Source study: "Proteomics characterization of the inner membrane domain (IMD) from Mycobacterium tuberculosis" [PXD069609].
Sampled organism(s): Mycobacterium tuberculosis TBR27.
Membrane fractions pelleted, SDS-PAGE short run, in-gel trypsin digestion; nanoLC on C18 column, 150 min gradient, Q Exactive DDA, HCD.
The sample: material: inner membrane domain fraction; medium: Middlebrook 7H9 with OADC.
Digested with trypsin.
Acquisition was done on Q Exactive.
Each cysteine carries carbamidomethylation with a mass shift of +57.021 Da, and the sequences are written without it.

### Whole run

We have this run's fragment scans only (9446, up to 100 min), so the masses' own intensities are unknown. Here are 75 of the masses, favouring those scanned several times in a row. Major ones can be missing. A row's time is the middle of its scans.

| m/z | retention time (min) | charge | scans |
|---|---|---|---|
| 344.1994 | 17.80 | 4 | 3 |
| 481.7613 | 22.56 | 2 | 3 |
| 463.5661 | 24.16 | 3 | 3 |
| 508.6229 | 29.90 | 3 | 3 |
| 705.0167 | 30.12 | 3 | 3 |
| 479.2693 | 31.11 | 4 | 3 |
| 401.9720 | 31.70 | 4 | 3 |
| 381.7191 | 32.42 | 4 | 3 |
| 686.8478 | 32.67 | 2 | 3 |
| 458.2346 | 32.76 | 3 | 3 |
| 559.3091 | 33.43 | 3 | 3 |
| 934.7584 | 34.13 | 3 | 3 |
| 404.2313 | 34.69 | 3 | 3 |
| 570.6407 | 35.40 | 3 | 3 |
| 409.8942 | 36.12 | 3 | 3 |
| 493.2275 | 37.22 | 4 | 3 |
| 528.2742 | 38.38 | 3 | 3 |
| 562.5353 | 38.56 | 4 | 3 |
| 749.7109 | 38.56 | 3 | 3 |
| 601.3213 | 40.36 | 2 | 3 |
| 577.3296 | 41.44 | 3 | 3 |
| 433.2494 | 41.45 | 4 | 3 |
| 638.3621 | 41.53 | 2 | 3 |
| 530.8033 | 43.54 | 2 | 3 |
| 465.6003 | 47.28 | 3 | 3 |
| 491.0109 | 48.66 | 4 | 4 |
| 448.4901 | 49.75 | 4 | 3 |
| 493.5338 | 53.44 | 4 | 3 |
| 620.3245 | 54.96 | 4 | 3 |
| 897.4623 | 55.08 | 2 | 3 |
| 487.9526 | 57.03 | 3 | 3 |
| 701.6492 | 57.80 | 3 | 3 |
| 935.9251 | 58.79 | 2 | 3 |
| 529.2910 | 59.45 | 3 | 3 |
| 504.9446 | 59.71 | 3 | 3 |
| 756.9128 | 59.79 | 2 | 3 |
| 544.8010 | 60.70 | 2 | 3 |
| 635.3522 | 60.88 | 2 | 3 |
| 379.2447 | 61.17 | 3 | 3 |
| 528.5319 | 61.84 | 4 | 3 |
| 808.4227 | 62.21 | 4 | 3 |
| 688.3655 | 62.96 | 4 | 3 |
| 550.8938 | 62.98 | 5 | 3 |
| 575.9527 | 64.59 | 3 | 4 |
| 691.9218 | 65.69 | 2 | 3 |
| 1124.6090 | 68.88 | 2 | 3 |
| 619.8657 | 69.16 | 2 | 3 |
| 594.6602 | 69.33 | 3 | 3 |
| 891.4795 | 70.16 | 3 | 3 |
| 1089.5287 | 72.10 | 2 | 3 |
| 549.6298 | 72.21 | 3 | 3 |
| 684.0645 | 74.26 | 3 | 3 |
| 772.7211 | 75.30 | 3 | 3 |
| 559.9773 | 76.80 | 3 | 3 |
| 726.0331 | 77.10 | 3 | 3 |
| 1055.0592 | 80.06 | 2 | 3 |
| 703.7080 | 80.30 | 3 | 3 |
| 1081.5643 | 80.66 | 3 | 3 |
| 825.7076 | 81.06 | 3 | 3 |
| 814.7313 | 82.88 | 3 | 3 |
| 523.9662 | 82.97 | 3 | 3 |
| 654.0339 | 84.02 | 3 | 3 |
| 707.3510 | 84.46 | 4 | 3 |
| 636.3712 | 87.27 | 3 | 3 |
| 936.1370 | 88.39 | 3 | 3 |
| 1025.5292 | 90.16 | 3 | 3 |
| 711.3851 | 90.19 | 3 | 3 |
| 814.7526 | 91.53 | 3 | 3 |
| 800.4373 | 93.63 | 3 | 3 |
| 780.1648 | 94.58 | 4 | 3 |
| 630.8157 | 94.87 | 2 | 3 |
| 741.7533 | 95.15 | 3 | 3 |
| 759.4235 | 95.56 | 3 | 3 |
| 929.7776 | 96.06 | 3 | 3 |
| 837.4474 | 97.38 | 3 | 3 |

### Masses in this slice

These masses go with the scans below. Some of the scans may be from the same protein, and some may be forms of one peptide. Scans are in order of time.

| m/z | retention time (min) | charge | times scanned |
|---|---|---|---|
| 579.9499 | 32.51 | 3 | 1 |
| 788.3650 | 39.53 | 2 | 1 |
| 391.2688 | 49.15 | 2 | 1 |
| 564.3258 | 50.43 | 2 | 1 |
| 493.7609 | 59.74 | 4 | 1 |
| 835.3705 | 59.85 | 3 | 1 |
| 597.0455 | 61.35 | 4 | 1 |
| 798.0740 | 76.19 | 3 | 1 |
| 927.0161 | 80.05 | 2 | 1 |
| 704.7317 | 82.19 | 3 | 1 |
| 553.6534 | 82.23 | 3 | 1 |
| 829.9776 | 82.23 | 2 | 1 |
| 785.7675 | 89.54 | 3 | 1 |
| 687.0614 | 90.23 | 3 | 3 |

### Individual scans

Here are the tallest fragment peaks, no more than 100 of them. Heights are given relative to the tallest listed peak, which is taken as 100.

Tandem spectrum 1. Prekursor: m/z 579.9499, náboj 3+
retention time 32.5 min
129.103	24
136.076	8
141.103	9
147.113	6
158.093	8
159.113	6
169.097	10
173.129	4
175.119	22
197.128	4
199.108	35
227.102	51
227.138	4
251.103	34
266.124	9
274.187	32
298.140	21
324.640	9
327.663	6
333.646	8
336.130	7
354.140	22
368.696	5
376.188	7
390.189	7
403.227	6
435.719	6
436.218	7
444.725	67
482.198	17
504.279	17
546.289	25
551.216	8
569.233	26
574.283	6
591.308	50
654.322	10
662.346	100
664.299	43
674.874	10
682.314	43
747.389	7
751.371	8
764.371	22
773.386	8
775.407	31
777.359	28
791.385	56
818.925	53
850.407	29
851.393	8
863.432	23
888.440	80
Ions assigned: 175.12 [y1 +R] | 274.19 [y2 +V] | 403.23 [y3 +E] | 504.28 [y4 +T] | 591.31 [y5 +S] | 662.35 [y6 +A] | 791.39 [y7 +E] | 888.44 [y8 +P] | 444.73 [y8^2+] | 354.14 [b3 +SEH] | 482.20 [b4 +Q] | 569.23 [b5 +S] | 682.31 [b6 +L] | 390.19 [b7^2+ +P] | 850.41 [b8 +A] | 158.09 [y1-NH3] | 773.39 [y7-H2O] | 435.72 [y8-H2O^2+] | 436.22 [y8-NH3^2+] | 336.13 [b3-H2O] | 551.22 [b5-H2O] | 664.30 [b6-H2O] | 654.32 [a6] | 141.10 [int PA-CO] | 169.10 [int PA] | 199.11 [int PE-CO] | 227.10 [int PE] | 266.12 [int HQ] | 298.14 [int APE]
Call: SEHQSLPAPEASTEVR
How sure: near certain
Other candidates: none found
Source protein: Inositol-3-phosphate synthase (ino1, P9WKI1)

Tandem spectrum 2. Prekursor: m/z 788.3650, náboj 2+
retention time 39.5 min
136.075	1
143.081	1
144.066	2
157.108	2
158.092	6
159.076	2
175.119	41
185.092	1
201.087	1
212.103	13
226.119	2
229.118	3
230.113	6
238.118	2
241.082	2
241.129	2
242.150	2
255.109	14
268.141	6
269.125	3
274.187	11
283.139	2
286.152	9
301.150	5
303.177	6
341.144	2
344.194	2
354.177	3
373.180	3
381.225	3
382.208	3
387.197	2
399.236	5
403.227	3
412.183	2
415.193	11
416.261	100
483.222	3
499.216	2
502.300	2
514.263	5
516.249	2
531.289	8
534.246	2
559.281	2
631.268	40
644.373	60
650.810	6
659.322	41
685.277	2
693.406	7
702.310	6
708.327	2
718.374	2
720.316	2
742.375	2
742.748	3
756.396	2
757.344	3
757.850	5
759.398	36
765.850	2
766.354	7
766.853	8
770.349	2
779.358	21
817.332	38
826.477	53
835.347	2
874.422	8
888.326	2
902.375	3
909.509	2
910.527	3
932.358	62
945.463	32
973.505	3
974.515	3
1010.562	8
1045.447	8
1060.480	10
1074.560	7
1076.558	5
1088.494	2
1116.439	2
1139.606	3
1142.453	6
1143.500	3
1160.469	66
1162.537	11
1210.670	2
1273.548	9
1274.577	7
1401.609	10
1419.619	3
Ions assigned: 175.12 [y1 +R] | 303.18 [y2 +Q] | 416.26 [y3 +L] | 531.29 [y4 +D] | 644.37 [y5 +L] | 759.40 [y6 +D] | 874.42 [y7 +D] | 945.46 [y8 +A] | 1060.48 [y9 +D] | 659.32 [y11^2+ +RT] | 144.07 [b1 +(+42.01)-T] | 415.19 [b3 +DR] | 631.27 [b5 +TD] | 702.31 [b6 +A] | 817.33 [b7 +D] | 932.36 [b8 +D] | 1045.45 [b9 +L] | 1160.47 [b10 +D] | 1273.55 [b11 +L] | 1401.61 [b12 +Q] | 157.11 [y1-H2O] | 158.09 [y1-NH3] | 286.15 [y2-NH3] | 399.24 [y3-NH3] | 514.26 [y4-NH3] | 742.38 [y6-NH3] | 650.81 [y11-NH3^2+] | 708.33 [y12-NH3^2+] | 241.08 [b2-H2O] | 499.22 [b4-NH3] | 685.28 [b6-NH3] | 1142.45 [b10-H2O] | 387.20 [a3] | 779.36 [p-H2O^2+] | 229.12 [int DL] | 242.15 [int LQ] | 373.18 [int DRT]
Call: (+42.01)-TDRTDADDLDLQR
How sure: near certain
Other candidates: none found
Source protein: SecB-like chaperone Rv1957 (secBL, P95257)

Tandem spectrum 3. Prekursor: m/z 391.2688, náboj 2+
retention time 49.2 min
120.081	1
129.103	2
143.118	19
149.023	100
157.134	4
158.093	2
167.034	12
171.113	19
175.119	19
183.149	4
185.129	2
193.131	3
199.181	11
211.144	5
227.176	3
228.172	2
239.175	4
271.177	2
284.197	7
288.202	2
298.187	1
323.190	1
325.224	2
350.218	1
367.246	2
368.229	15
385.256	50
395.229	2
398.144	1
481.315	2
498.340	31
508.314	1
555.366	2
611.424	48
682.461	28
Ions assigned: 175.12 [y1 +R] | 288.20 [y2 +L] | 385.26 [y3 +P] | 498.34 [y4 +I] | 611.42 [y5 +I] | 682.46 [y6 +A] | 171.11 [b2 +VA] | 284.20 [b3 +I] | 158.09 [y1-NH3] | 271.18 [y2-NH3] | 367.25 [y3-H2O] | 368.23 [y3-NH3] | 481.32 [y4-NH3] | 143.12 [a2] | 157.13 [int AI-CO] | 183.15 [int IP-CO] | 185.13 [int AI] | 199.18 [int II-CO] | 211.14 [int IP] | 227.18 [int II]
Call: VAIIPLR
How sure: near certain
Other candidates: none found
Source protein: Probable cation-transporting ATPase I (ctpH, A0A045HTY2)

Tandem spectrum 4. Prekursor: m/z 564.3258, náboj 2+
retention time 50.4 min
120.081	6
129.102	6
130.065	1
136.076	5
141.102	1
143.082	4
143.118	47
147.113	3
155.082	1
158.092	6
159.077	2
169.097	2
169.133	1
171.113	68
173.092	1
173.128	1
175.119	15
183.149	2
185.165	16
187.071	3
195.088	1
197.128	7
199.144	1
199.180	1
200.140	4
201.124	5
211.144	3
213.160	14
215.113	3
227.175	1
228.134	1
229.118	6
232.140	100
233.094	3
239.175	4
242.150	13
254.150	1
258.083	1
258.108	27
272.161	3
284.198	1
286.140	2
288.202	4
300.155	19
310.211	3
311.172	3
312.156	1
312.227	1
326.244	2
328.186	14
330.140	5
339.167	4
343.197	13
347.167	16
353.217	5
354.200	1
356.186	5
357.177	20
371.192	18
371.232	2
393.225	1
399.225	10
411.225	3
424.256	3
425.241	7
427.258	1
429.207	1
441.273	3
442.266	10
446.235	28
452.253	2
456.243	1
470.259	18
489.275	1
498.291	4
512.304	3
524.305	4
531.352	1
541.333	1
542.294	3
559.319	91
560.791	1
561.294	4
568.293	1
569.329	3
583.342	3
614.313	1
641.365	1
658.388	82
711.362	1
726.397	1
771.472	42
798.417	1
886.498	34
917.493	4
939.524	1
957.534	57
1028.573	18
Ions assigned: 175.12 [y1 +R] | 232.14 [y2 +G] | 347.17 [y3 +D] | 446.24 [y4 +V] | 559.32 [y5 +L] | 658.39 [y6 +V] | 771.47 [y7 +L] | 886.50 [y8 +D] | 957.53 [y9 +A] | 1028.57 [y10 +A] | 171.11 [b2 +VA] | 242.15 [b3 +A] | 357.18 [b4 +D] | 470.26 [b5 +L] | 569.33 [b6 +V] | 158.09 [y1-NH3] | 215.11 [y2-NH3] | 330.14 [y3-NH3] | 429.21 [y4-NH3] | 542.29 [y5-NH3] | 641.37 [y6-NH3] | 939.52 [y9-H2O] | 339.17 [b4-H2O] | 452.25 [b5-H2O] | 143.12 [a2] | 442.27 [a5] | 541.33 [a6] | 143.08 [int AA] | 159.08 [int AD-CO] | 185.17 [int LV-CO] | 187.07 [int AD] | 201.12 [int DL-CO] | 213.16 [int LV] | 229.12 [int DL] | 258.11 [int AAD] | 300.16 [int ADL] | 312.23 [int VLV] | 326.24 [int LVL] | 328.19 [int DLV] | 371.19 [int AADL] | 399.23 [int ADLV] | 427.26 [int VLVD] | 441.27 [int DLVL]
Call: VAADLVLVDGR
How sure: near certain
Other candidates: none found
Source protein: Probable cation-transporting ATPase I (ctpH, A0A045HTY2)

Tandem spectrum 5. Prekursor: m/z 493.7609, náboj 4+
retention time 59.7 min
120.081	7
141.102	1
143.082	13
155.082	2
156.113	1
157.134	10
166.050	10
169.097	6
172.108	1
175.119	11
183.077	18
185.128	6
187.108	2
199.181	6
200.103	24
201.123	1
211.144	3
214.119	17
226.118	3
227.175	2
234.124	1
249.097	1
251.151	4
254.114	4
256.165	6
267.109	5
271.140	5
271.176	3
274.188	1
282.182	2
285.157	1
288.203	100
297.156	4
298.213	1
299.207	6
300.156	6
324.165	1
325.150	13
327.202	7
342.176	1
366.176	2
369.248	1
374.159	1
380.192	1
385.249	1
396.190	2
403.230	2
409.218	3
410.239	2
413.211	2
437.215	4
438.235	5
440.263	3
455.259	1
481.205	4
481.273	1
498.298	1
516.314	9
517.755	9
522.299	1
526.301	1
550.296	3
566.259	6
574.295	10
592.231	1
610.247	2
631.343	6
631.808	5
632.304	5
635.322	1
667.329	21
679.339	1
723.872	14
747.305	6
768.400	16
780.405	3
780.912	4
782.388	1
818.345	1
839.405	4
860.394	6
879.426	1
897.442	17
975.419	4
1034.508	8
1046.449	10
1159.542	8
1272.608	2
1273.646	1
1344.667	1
Ions assigned: 175.12 [y1 +R] | 288.20 [y2 +I] | 403.23 [y3 +D] | 516.31 [y4 +L] | 631.34 [y5 +D] | 768.40 [y6 +H] | 897.44 [y7 +E] | 1034.51 [y8 +H] | 517.76 [y8^2+] | 574.30 [y9^2+ +L] | 631.81 [y10^2+ +D] | 667.33 [y11^2+ +A] | 723.87 [y12^2+ +L] | 780.41 [y13^2+ +L] | 200.10 [b2 +AQ] | 271.14 [b3 +A] | 342.18 [b4 +A] | 413.21 [b5 +A] | 526.30 [b6 +L] | 271.18 [y2-NH3] | 498.30 [y4-H2O] | 879.43 [y7-H2O] | 183.08 [b2-NH3] | 254.11 [b3-NH3] | 324.17 [b4-H2O] | 325.15 [b4-NH3] | 396.19 [b5-NH3] | 172.11 [a2] | 143.08 [int AA] | 157.13 [int AL-CO] | 185.13 [int AL] | 199.18 [int LL-CO] | 214.12 [int AAA] | 227.18 [int LL] | 249.10 [int HE-H2O] | 251.15 [int LH] | 256.17 [int AAL] | 267.11 [int HE] | 298.21 [int ALL] | 300.16 [int LAD] | 327.20 [int AAAL] | 366.18 [int DLH] | 369.25 [int AALL] | 380.19 [int LHE] | 437.22 [int ADLH] | 481.21 [int HDLD] | 632.30 [y10^2+ isotope] | 780.91 [y13^2+ isotope]
Call: AQAAALLADLHEHDLDIR
How sure: near certain
Other candidates: none found
Source protein: Probable cation-transporting ATPase I (ctpH, A0A045HTY2)

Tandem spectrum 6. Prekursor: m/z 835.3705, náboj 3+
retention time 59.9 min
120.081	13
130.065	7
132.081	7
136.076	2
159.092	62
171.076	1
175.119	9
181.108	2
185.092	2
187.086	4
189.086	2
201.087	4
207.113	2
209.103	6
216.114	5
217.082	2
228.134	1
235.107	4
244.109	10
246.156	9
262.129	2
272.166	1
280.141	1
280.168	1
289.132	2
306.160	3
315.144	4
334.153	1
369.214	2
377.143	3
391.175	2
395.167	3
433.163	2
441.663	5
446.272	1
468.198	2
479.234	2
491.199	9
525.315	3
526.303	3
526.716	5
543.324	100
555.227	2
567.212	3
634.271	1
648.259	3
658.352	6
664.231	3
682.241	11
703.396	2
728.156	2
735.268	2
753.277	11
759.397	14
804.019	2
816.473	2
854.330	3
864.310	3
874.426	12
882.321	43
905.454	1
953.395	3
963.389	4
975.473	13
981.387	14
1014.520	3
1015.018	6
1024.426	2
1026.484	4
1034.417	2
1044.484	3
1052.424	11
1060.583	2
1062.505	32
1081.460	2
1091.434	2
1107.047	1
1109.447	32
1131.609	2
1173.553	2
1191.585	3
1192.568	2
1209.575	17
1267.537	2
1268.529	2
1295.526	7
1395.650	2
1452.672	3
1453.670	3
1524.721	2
Ions assigned: 175.12 [y1 +R] | 246.16 [y2 +A] | 446.27 [y4 +SI] | 543.32 [y5 +P] | 272.17 [y5^2+] | 658.35 [y6 +D] | 759.40 [y7 +T] | 874.43 [y8 +D] | 975.47 [y9 +T] | 1062.51 [y10 +S] | 1209.58 [y11 +F] | 1395.65 [y12 +W] | 1452.67 [y13 +G] | 209.10 [b2 +HA] | 280.14 [b3 +A] | 395.17 [b4 +D] | 567.21 [b6 +GD] | 682.24 [b7 +D] | 753.28 [b8 +A] | 377.14 [b8^2+] | 882.32 [b9 +E] | 441.66 [b9^2+] | 981.39 [b10 +V] | 491.20 [b10^2+] | 1052.42 [b11 +A] | 526.72 [b11^2+] | 1109.45 [b12 +G] | 555.23 [b12^2+] | 1295.53 [b13 +W] | 525.32 [y5-H2O] | 479.23 [y9-H2O^2+] | 262.13 [b3-H2O] | 664.23 [b7-H2O] | 735.27 [b8-H2O] | 864.31 [b9-H2O] | 1034.42 [b11-H2O] | 1091.43 [b12-H2O] | 181.11 [a2] | 854.33 [a9] | 953.40 [a10] | 1024.43 [a11] | 1081.46 [a12] | 1267.54 [a13] | 171.08 [int ST-H2O] | 185.09 [int PS] | 189.09 [int ST] | 201.09 [int AE] | 207.11 [int FS-CO] | 216.11 [int GW-CO] | 217.08 [int TD] | 228.13 [int VAG] | 235.11 [int FS] | 244.11 [int GW] | 306.16 [int WF-CO] | 315.14 [int AGW] | 334.15 [int WF] | 369.21 [int PSIA] | 391.18 [int GWF] | 433.16 [int TDTD] | 120.08 [imm(F)] | 159.09 [imm(W)] | 1268.53 [a13 isotope] | 1453.67 [y13 isotope]
Call: HAADGDDAEVAGWFSTDTDPSIAR
How sure: near certain
Other candidates: none found
Source protein: Uncharacterized protein Rv1488 (Rv1488, P9WPR9)

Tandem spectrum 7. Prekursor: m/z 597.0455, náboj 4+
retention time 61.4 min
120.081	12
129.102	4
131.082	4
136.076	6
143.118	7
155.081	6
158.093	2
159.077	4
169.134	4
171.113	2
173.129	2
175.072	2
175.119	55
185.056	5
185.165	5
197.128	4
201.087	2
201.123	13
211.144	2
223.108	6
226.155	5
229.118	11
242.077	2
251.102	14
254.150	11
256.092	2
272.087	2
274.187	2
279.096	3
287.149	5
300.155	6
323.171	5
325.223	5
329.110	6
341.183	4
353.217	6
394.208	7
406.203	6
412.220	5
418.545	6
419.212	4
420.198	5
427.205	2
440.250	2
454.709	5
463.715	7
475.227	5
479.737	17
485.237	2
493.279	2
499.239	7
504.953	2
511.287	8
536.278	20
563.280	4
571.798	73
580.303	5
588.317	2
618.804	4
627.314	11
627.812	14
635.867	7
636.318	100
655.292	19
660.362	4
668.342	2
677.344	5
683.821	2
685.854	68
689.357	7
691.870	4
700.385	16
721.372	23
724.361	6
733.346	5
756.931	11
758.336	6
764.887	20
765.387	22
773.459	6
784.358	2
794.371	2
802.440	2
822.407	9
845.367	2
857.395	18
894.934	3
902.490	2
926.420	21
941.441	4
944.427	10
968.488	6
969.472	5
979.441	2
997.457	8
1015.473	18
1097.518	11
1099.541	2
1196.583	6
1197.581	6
Ions assigned: 175.12 [y1 +R] | 427.21 [y3 +HD] | 655.29 [y5 +PM] | 406.20 [y6^2+ +R] | 479.74 [y7^2+ +F] | 536.28 [y8^2+ +L] | 571.80 [y9^2+ +A] | 636.32 [y10^2+ +E] | 685.85 [y11^2+ +V] | 721.37 [y12^2+ +A] | 764.89 [y13^2+ +S] | 822.41 [y14^2+ +D] | 197.13 [b2 +VP] | 254.15 [b3 +G] | 353.22 [b4 +V] | 440.25 [b5 +S] | 511.29 [b6 +A] | 857.40 [b10] | 944.43 [b11 +S] | 1015.47 [b12 +A] | 158.09 [y1-NH3] | 794.37 [y6-NH3] | 941.44 [y7-NH3] | 563.28 [y9-NH3^2+] | 627.31 [y10-H2O^2+] | 627.81 [y10-NH3^2+] | 677.34 [y11-NH3^2+] | 493.28 [b6-H2O] | 580.30 [b7-H2O] | 724.36 [b9-H2O] | 926.42 [b11-H2O] | 997.46 [b12-H2O] | 1097.52 [b22-NH3^2+] | 169.13 [a2] | 226.16 [a3] | 325.22 [a4] | 131.08 [int SA-CO] | 143.12 [int AV-CO] | 155.08 [int PG] | 159.08 [int SA] | 171.11 [int AV] | 201.09 [int EA] | 201.12 [int VE-CO] | 229.12 [int VE] | 300.16 [int AVE] | 341.18 [int PGVS] | 412.22 [int PGVSA] | 120.08 [imm(F)] | 765.39 [y13^2+ isotope]
Call: VPGVSASGSDSAVEALFRPMHDR
How sure: near certain
Other candidates: none found
Source protein: Probable cation-transporting ATPase I (ctpH, A0A045HTY2)

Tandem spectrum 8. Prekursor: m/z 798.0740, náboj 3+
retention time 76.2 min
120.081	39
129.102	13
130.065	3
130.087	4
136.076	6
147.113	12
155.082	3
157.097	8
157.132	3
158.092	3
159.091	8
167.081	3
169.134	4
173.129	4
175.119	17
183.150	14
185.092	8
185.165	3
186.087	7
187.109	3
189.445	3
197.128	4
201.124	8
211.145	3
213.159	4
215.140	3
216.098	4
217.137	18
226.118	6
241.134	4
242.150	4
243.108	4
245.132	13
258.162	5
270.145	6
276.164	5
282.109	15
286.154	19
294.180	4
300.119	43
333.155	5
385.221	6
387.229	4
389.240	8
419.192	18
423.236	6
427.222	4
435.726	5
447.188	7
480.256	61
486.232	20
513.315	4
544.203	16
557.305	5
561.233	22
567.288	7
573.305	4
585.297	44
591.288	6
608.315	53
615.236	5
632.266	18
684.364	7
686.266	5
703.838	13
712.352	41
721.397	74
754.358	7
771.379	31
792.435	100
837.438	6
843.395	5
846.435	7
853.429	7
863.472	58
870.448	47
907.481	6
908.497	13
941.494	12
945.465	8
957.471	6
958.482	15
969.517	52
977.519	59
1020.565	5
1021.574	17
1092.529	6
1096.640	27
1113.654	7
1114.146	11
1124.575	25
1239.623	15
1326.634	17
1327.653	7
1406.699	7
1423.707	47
Ions assigned: 175.12 [y1 +R] | 276.16 [y2 +T] | 423.24 [y3 +F] | 480.26 [y4 +G] | 608.32 [y5 +Q] | 721.40 [y6 +L] | 792.44 [y7 +A] | 863.47 [y8 +A] | 977.52 [y9 +N] | 1124.58 [y10 +F] | 1239.62 [y11 +D] | 1326.63 [y12 +S] | 1423.71 [y13 +P] | 712.35 [y13^2+] | 486.23 [b5] | 585.30 [b6 +V] | 771.38 [b7 +W] | 870.45 [b8 +V] | 435.73 [b8^2+] | 969.52 [b9 +V] | 158.09 [y1-NH3] | 591.29 [y5-NH3] | 846.44 [y8-NH3] | 703.84 [y13-NH3^2+] | 567.29 [b6-H2O] | 754.36 [b7-NH3] | 853.43 [b8-NH3] | 216.10 [a3] | 557.31 [a6] | 157.10 [int PS-CO] | 167.08 [int PS-H2O] | 169.13 [int VP-CO] | 185.09 [int PS] | 186.09 [int AN] | 197.13 [int VP] | 242.15 [int LQ] | 258.16 [int VW-CO] | 282.11 [int PSD-H2O] | 286.15 [int VW] | 300.12 [int PSD] | 333.16 [int FNA] | 385.22 [int VWV] | 447.19 [int PSDF] | 513.32 [int KVWV] | 561.23 [int PSDFN] | 632.27 [int PSDFNA] | 120.08 [imm(F)] | 159.09 [imm(W)] | 1327.65 [y12 isotope]
Call: GDANKVWVVPSDFNAALQGFTR
How sure: near certain
Other candidates: none found
Source protein: Uncharacterized protein Rv1488 (Rv1488, P9WPR9)

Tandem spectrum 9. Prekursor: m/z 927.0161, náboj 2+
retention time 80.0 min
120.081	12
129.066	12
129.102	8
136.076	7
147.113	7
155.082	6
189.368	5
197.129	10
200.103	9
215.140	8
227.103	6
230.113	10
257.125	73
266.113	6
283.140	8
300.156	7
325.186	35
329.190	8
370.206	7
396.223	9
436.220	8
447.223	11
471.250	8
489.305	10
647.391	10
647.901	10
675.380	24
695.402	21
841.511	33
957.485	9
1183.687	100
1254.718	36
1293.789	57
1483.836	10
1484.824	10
Ions assigned: 147.11 [y1 +K] | 489.31 [y4 +QLT] | 675.38 [y5 +W] | 1183.69 [y10] | 1254.72 [y11 +A] | 1483.84 [y13 +TQ] | 129.07 [b2 +GA] | 257.13 [b3 +Q] | 370.21 [b4 +I] | 471.25 [b5 +T] | 129.10 [y1-H2O] | 197.13 [int IT-H2O] | 200.10 [int AQ] | 215.14 [int IT] | 230.11 [int TQ] | 325.19 [int PLN] | 396.22 [int APLN] | 1484.82 [y13 isotope]
Call: GAQITQAPLNALWQLTK
How sure: near certain
Other candidates: none found
Source protein: Probable cation-transporting ATPase I (ctpH, A0A045HTY2)

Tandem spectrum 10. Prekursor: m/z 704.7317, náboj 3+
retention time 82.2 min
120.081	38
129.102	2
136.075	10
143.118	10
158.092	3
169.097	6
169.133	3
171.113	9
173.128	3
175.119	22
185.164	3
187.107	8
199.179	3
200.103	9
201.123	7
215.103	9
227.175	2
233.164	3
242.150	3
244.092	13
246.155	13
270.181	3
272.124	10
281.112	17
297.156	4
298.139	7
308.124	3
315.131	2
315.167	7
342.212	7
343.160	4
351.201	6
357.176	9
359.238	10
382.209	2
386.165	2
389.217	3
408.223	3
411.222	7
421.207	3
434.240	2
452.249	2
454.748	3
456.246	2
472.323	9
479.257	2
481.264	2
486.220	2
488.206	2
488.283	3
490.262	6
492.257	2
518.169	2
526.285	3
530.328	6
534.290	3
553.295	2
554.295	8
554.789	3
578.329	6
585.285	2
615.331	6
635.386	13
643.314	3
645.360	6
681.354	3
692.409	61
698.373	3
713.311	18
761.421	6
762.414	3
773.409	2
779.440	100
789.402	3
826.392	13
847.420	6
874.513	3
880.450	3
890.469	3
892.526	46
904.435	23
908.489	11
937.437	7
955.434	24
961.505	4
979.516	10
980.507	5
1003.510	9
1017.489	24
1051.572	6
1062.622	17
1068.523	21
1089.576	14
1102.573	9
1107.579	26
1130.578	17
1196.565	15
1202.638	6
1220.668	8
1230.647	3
Ions assigned: 175.12 [y1 +R] | 246.16 [y2 +A] | 359.24 [y3 +L] | 472.32 [y4 +L] | 635.39 [y5 +Y] | 692.41 [y6 +G] | 779.44 [y7 +S] | 892.53 [y8 +L] | 1062.62 [y10 +GL] | 171.11 [b2 +GL] | 382.21 [b5 +GPG] | 479.26 [b6 +P] | 578.33 [b7 +V] | 908.49 [b11] | 979.52 [b12 +A] | 1107.58 [b14 +AG] | 1220.67 [b15 +L] | 158.09 [y1-NH3] | 342.21 [y3-NH3] | 761.42 [y7-H2O] | 874.51 [y8-H2O] | 762.41 [b9-H2O] | 890.47 [b11-H2O] | 961.51 [b12-H2O] | 1089.58 [b14-H2O] | 1202.64 [b15-H2O] | 143.12 [a2] | 173.13 [int VT-CO] | 199.18 [int LL-CO] | 200.10 [int GAA] | 201.12 [int VT] | 227.18 [int LL] | 242.15 [int AGL] | 308.12 [int SGY] | 351.20 [int PGPV] | 421.21 [int LSGY] | 452.25 [int PGPVT] | 456.25 [int PVTTG] | 553.30 [int PGPVTT] | 136.08 [imm(Y)] | 980.51 [b12 isotope]
Call: GLGPGPVTTGAAAGLLSGYLLAR
How sure: near certain
Other candidates: none found
Source protein: Probable cation-transporting ATPase I (ctpH, A0A045HTY2)
Likely also present: VAVFAVGEKADAAVAAGADVVGSDDLIER [z=4] - 270.18 [b3] | 488.28 [b5] | 530.33 [y4] | 645.36 [y5] | 773.41 [b8] | 847.42 [y7] | 904.44 [y8] | 1003.51 [y9] | 1102.57 [y10]

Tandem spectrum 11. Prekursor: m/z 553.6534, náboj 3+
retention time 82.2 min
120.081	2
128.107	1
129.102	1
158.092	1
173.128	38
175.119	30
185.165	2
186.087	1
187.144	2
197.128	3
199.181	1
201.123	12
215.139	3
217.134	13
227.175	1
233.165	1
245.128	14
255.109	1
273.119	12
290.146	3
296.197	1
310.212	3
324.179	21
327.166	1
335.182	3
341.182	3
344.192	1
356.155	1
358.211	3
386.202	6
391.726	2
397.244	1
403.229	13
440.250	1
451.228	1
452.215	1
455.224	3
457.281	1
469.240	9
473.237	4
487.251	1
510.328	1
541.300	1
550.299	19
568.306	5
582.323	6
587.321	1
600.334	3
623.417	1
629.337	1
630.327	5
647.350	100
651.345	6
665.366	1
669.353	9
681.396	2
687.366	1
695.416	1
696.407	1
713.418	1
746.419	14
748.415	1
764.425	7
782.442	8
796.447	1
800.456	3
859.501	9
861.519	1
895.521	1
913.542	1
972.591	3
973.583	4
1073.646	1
Ions assigned: 175.12 [y1 +R] | 290.15 [y2 +D] | 403.23 [y3 +I] | 550.30 [y4 +F] | 647.35 [y5 +P] | 324.18 [y5^2+] | 746.42 [y6 +V] | 859.50 [y7 +L] | 972.59 [y8 +L] | 201.12 [b2 +TV] | 473.24 [b5 +SGQ] | 687.37 [b7 +LT] | 800.46 [b8 +L] | 913.54 [b9 +L] | 158.09 [y1-NH3] | 273.12 [y2-NH3] | 386.20 [y3-NH3] | 629.34 [y5-H2O] | 630.33 [y5-NH3] | 327.17 [b4-H2O] | 455.22 [b5-H2O] | 568.31 [b6-H2O] | 669.35 [b7-H2O] | 782.44 [b8-H2O] | 895.52 [b9-H2O] | 173.13 [a2] | 186.09 [int GQ] | 187.14 [int LT-CO] | 197.13 [int VP] | 199.18 [int LL-CO] | 215.14 [int LT] | 217.13 [int PF-CO] | 227.18 [int LL] | 245.13 [int PF] | 310.21 [int LVP] | 344.19 [int VPF] | 358.21 [int PFI] | 457.28 [int LVPF] | 120.08 [imm(F)] | 973.58 [y8 isotope]
Call: TVSGQLTLLVPFIDR
How sure: near certain
Other candidates: none found
Source protein: Uncharacterized protein Rv1488 (Rv1488, P9WPR9)

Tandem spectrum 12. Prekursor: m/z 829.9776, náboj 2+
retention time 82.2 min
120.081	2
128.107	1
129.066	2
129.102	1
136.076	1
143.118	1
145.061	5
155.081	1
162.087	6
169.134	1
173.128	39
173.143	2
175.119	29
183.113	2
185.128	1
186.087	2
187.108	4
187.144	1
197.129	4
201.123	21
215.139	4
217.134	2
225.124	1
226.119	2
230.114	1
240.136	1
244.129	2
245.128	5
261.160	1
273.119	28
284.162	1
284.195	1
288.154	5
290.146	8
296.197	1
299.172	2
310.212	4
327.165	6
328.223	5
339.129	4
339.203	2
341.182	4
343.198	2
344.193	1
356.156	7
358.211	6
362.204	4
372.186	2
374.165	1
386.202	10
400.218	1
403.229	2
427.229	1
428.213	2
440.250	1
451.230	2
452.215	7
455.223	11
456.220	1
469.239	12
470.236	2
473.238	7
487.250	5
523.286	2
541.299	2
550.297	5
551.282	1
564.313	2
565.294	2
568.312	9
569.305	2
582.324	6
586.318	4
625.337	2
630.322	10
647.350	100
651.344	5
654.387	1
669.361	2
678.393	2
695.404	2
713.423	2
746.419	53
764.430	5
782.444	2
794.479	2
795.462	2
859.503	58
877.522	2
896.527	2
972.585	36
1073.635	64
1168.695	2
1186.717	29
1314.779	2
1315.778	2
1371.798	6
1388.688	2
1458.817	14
The same neutral mass as scan 11, in a different charge state and at about the same time. Shared peaks include scan 11's y1, y2, y3, y4, y5, y6, y7 and y8.
Ions assigned: 175.12 [y1 +R] | 290.15 [y2 +D] | 403.23 [y3 +I] | 550.30 [y4 +F] | 647.35 [y5 +P] | 746.42 [y6 +V] | 859.50 [y7 +L] | 972.59 [y8 +L] | 1073.64 [y9 +T] | 1186.72 [y10 +L] | 1314.78 [y11 +Q] | 1371.80 [y12 +G] | 1458.82 [y13 +S] | 201.12 [b2 +TV] | 288.15 [b3 +S] | 473.24 [b5 +GQ] | 586.32 [b6 +L] | 273.12 [y2-NH3] | 386.20 [y3-NH3] | 630.32 [y5-NH3] | 183.11 [b2-H2O] | 327.17 [b4-H2O] | 455.22 [b5-H2O] | 568.31 [b6-H2O] | 669.36 [b7-H2O] | 782.44 [b8-H2O] | 173.13 [a2] | 145.06 [int SG] | 169.13 [int VP-CO] | 186.09 [int GQ] | 187.11 [int VS] | 187.14 [int LT-CO] | 197.13 [int VP] | 215.14 [int LT] | 217.13 [int PF-CO] | 226.12 [int VSG-H2O] | 244.13 [int VSG] | 245.13 [int PF] | 261.16 [int FI] | 299.17 [int GQL] | 310.21 [int LVP] | 328.22 [int LTL] | 343.20 [int QLT] | 344.19 [int VPF] | 358.21 [int PFI] | 372.19 [int VSGQ] | 400.22 [int GQLT] | 120.08 [imm(F)] | 456.22 [b5-H2O isotope] | 569.31 [b6-H2O isotope] | 1315.78 [y11 isotope]
Call: TVSGQLTLLVPFIDR
How sure: near certain
Other candidates: none found
Source protein: Uncharacterized protein Rv1488 (Rv1488, P9WPR9)

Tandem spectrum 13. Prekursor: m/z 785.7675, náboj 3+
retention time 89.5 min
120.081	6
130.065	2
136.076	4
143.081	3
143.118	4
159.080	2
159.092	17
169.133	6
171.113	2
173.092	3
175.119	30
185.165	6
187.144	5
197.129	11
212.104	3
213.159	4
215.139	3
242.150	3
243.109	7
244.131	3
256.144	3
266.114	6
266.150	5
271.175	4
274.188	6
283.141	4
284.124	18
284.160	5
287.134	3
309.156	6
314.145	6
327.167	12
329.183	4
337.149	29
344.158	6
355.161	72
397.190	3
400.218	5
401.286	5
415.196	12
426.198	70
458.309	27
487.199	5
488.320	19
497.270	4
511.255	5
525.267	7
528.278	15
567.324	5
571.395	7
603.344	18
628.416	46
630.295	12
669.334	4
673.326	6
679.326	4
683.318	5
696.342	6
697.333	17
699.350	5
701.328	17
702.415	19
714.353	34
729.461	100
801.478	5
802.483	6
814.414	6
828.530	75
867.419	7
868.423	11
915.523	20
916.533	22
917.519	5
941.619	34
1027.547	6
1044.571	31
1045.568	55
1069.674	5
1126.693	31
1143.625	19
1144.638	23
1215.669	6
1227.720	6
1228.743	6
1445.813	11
Ions assigned: 175.12 [y1 +R] | 401.29 [y3 +LL] | 458.31 [y4 +G] | 571.40 [y5 +L] | 628.42 [y6 +G] | 729.46 [y7 +T] | 828.53 [y8 +V] | 941.62 [y9 +L] | 1069.67 [y11 +GA] | 1126.69 [y12 +G] | 1445.81 [y15 +SMT] | 215.14 [b2 +LT] | 329.18 [b3 +N] | 528.28 [b5 +QA] | 714.35 [b6 +W] | 271.18 [y2-NH3] | 197.13 [b2-H2O] | 511.26 [b5-NH3] | 696.34 [b6-H2O] | 697.33 [b6-NH3] | 187.14 [a2] | 143.12 [int GL-CO] | 159.08 [int TG] | 171.11 [int GL] | 185.17 [int LV-CO] | 213.16 [int LV] | 242.15 [int GAL] | 243.11 [int NQ] | 266.15 [int PVS-H2O] | 284.16 [int PVS] | 287.13 [int TGGA] | 314.15 [int NQA] | 344.16 [int TNQ] | 415.20 [int TNQA] | 159.09 [imm(W)]
Call: LTNQAWPVSMTGGALVTGLGLLR
How sure: near certain
Other candidates: none found
Source protein: Probable cation-transporting ATPase I (ctpH, A0A045HTY2)

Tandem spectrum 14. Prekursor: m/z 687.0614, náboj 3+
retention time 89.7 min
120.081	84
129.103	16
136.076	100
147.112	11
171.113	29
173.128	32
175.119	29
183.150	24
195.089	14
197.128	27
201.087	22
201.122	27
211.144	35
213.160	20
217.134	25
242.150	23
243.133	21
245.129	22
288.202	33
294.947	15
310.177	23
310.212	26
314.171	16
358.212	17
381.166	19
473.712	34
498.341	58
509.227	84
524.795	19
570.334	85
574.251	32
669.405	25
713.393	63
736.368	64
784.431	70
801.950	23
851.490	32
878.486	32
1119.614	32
Ions assigned: 175.12 [y1 +R] | 288.20 [y2 +L] | 498.34 [y4 +PL] | 878.49 [y7 +DHQ] | 524.80 [y9^2+ +AV] | 1119.61 [y10 +A] | 801.95 [y15^2+] | 851.49 [y16^2+ +V] | 245.13 [b2 +FP] | 358.21 [b3 +L] | 217.13 [a2] | 242.15 [int AAV] | 310.21 [int PLV] | 314.17 [int IEA] | 120.08 [imm(F)]
Call: FPLVIEAAVAAVDHQPLLR
How sure: near certain
Other candidates: none found
Source protein: Probable cation-transporting ATPase I (ctpH, A0A045HTY2)

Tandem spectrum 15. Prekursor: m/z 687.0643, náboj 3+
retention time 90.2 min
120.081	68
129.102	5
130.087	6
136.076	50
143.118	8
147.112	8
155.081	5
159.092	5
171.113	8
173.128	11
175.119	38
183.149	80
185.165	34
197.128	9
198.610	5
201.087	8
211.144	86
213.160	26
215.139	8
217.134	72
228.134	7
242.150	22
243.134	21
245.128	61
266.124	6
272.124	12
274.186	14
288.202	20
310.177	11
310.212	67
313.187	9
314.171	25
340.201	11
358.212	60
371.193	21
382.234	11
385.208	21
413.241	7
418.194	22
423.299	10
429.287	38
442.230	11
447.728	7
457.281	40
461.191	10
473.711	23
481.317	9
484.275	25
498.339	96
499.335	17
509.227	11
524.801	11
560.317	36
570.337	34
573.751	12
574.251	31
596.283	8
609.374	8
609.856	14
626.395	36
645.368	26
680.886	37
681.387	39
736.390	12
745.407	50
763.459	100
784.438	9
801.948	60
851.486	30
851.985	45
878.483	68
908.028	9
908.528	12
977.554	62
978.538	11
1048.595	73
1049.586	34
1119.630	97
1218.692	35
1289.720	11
The same precursor as scan 14 and at about the same time. Recurring here: that scan's y1, y2, y4, y7, y9^2+, y10, y15^2+ and y16^2+.
Ions assigned: 175.12 [y1 +R] | 288.20 [y2 +L] | 498.34 [y4 +PL] | 626.40 [y5 +Q] | 763.46 [y6 +H] | 382.23 [y6^2+] | 878.48 [y7 +D] | 977.55 [y8 +V] | 1048.60 [y9 +A] | 524.80 [y9^2+] | 1119.63 [y10 +A] | 560.32 [y10^2+] | 1218.69 [y11 +V] | 609.86 [y11^2+] | 1289.72 [y12 +A] | 645.37 [y12^2+] | 680.89 [y13^2+ +A] | 745.41 [y14^2+ +E] | 801.95 [y15^2+ +I] | 851.49 [y16^2+ +V] | 908.03 [y17^2+ +L] | 245.13 [b2 +FP] | 358.21 [b3 +L] | 457.28 [b4 +V] | 481.32 [y4-NH3] | 609.37 [y5-NH3] | 340.20 [b3-H2O] | 217.13 [a2] | 429.29 [a4] | 681.39 [p-NH3^3+] | 143.12 [int AV-CO] | 171.11 [int AV] | 183.15 [int PL-CO] | 185.17 [int LV-CO] | 201.09 [int EA] | 211.14 [int PL] | 213.16 [int LV] | 215.14 [int IE-CO] | 242.15 [int AAV] | 243.13 [int IE] | 266.12 [int HQ] | 272.12 [int EAA] | 310.21 [int PLV] | 313.19 [int AAVA] | 314.17 [int IEA] | 371.19 [int EAAV] | 385.21 [int IEAA] | 413.24 [int VIEA] | 423.30 [int PLVI] | 120.08 [imm(F)] | 499.34 [y4 isotope] | 851.99 [y16^2+ isotope] | 908.53 [y17^2+ isotope] | 1049.59 [y9 isotope]
Call: FPLVIEAAVAAVDHQPLLR
How sure: near certain
Other candidates: none found
Source protein: Probable cation-transporting ATPase I (ctpH, A0A045HTY2)

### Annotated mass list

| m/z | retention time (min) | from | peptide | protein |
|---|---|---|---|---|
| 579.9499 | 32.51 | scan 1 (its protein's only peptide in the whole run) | SEHQSLPAPEASTEVR | ino1 (rests on one peptide) |
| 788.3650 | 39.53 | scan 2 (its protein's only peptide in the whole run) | (+42.01)-TDRTDADDLDLQR | secBL (rests on one peptide) |
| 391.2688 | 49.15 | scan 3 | VAIIPLR | ctpH |
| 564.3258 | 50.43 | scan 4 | VAADLVLVDGR | ctpH |
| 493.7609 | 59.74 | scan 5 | AQAAALLADLHEHDLDIR | ctpH |
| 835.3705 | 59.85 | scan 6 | HAADGDDAEVAGWFSTDTDPSIAR | Rv1488 |
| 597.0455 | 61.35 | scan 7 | VPGVSASGSDSAVEALFRPMHDR | ctpH |
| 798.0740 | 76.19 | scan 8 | GDANKVWVVPSDFNAALQGFTR | Rv1488 |
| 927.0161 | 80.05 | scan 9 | GAQITQAPLNALWQLTK | ctpH |
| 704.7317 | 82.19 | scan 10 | GLGPGPVTTGAAAGLLSGYLLAR | ctpH |
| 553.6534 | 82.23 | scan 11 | TVSGQLTLLVPFIDR | Rv1488 |
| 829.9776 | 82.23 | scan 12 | TVSGQLTLLVPFIDR | Rv1488 |
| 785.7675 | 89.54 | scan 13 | LTNQAWPVSMTGGALVTGLGLLR | ctpH |
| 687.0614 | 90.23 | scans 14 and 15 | FPLVIEAAVAAVDHQPLLR | ctpH |

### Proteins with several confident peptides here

- Scans 3, 4, 5, 7, 9, 10, 13, 14 and 15: 8 peptides of Probable cation-transporting ATPase I (ctpH, A0A045HTY2). These scans cover residues 42-48, 194-212, 424-446, 590-612, 671-687, 880-902, 1136-1153 and 1257-1267 of its 1539 residues.
- Scans 6, 8, 11 and 12: 3 peptides of Uncharacterized protein Rv1488 (Rv1488, P9WPR9). These scans cover residues 46-60, 288-309 and 333-356 of its 381 residues.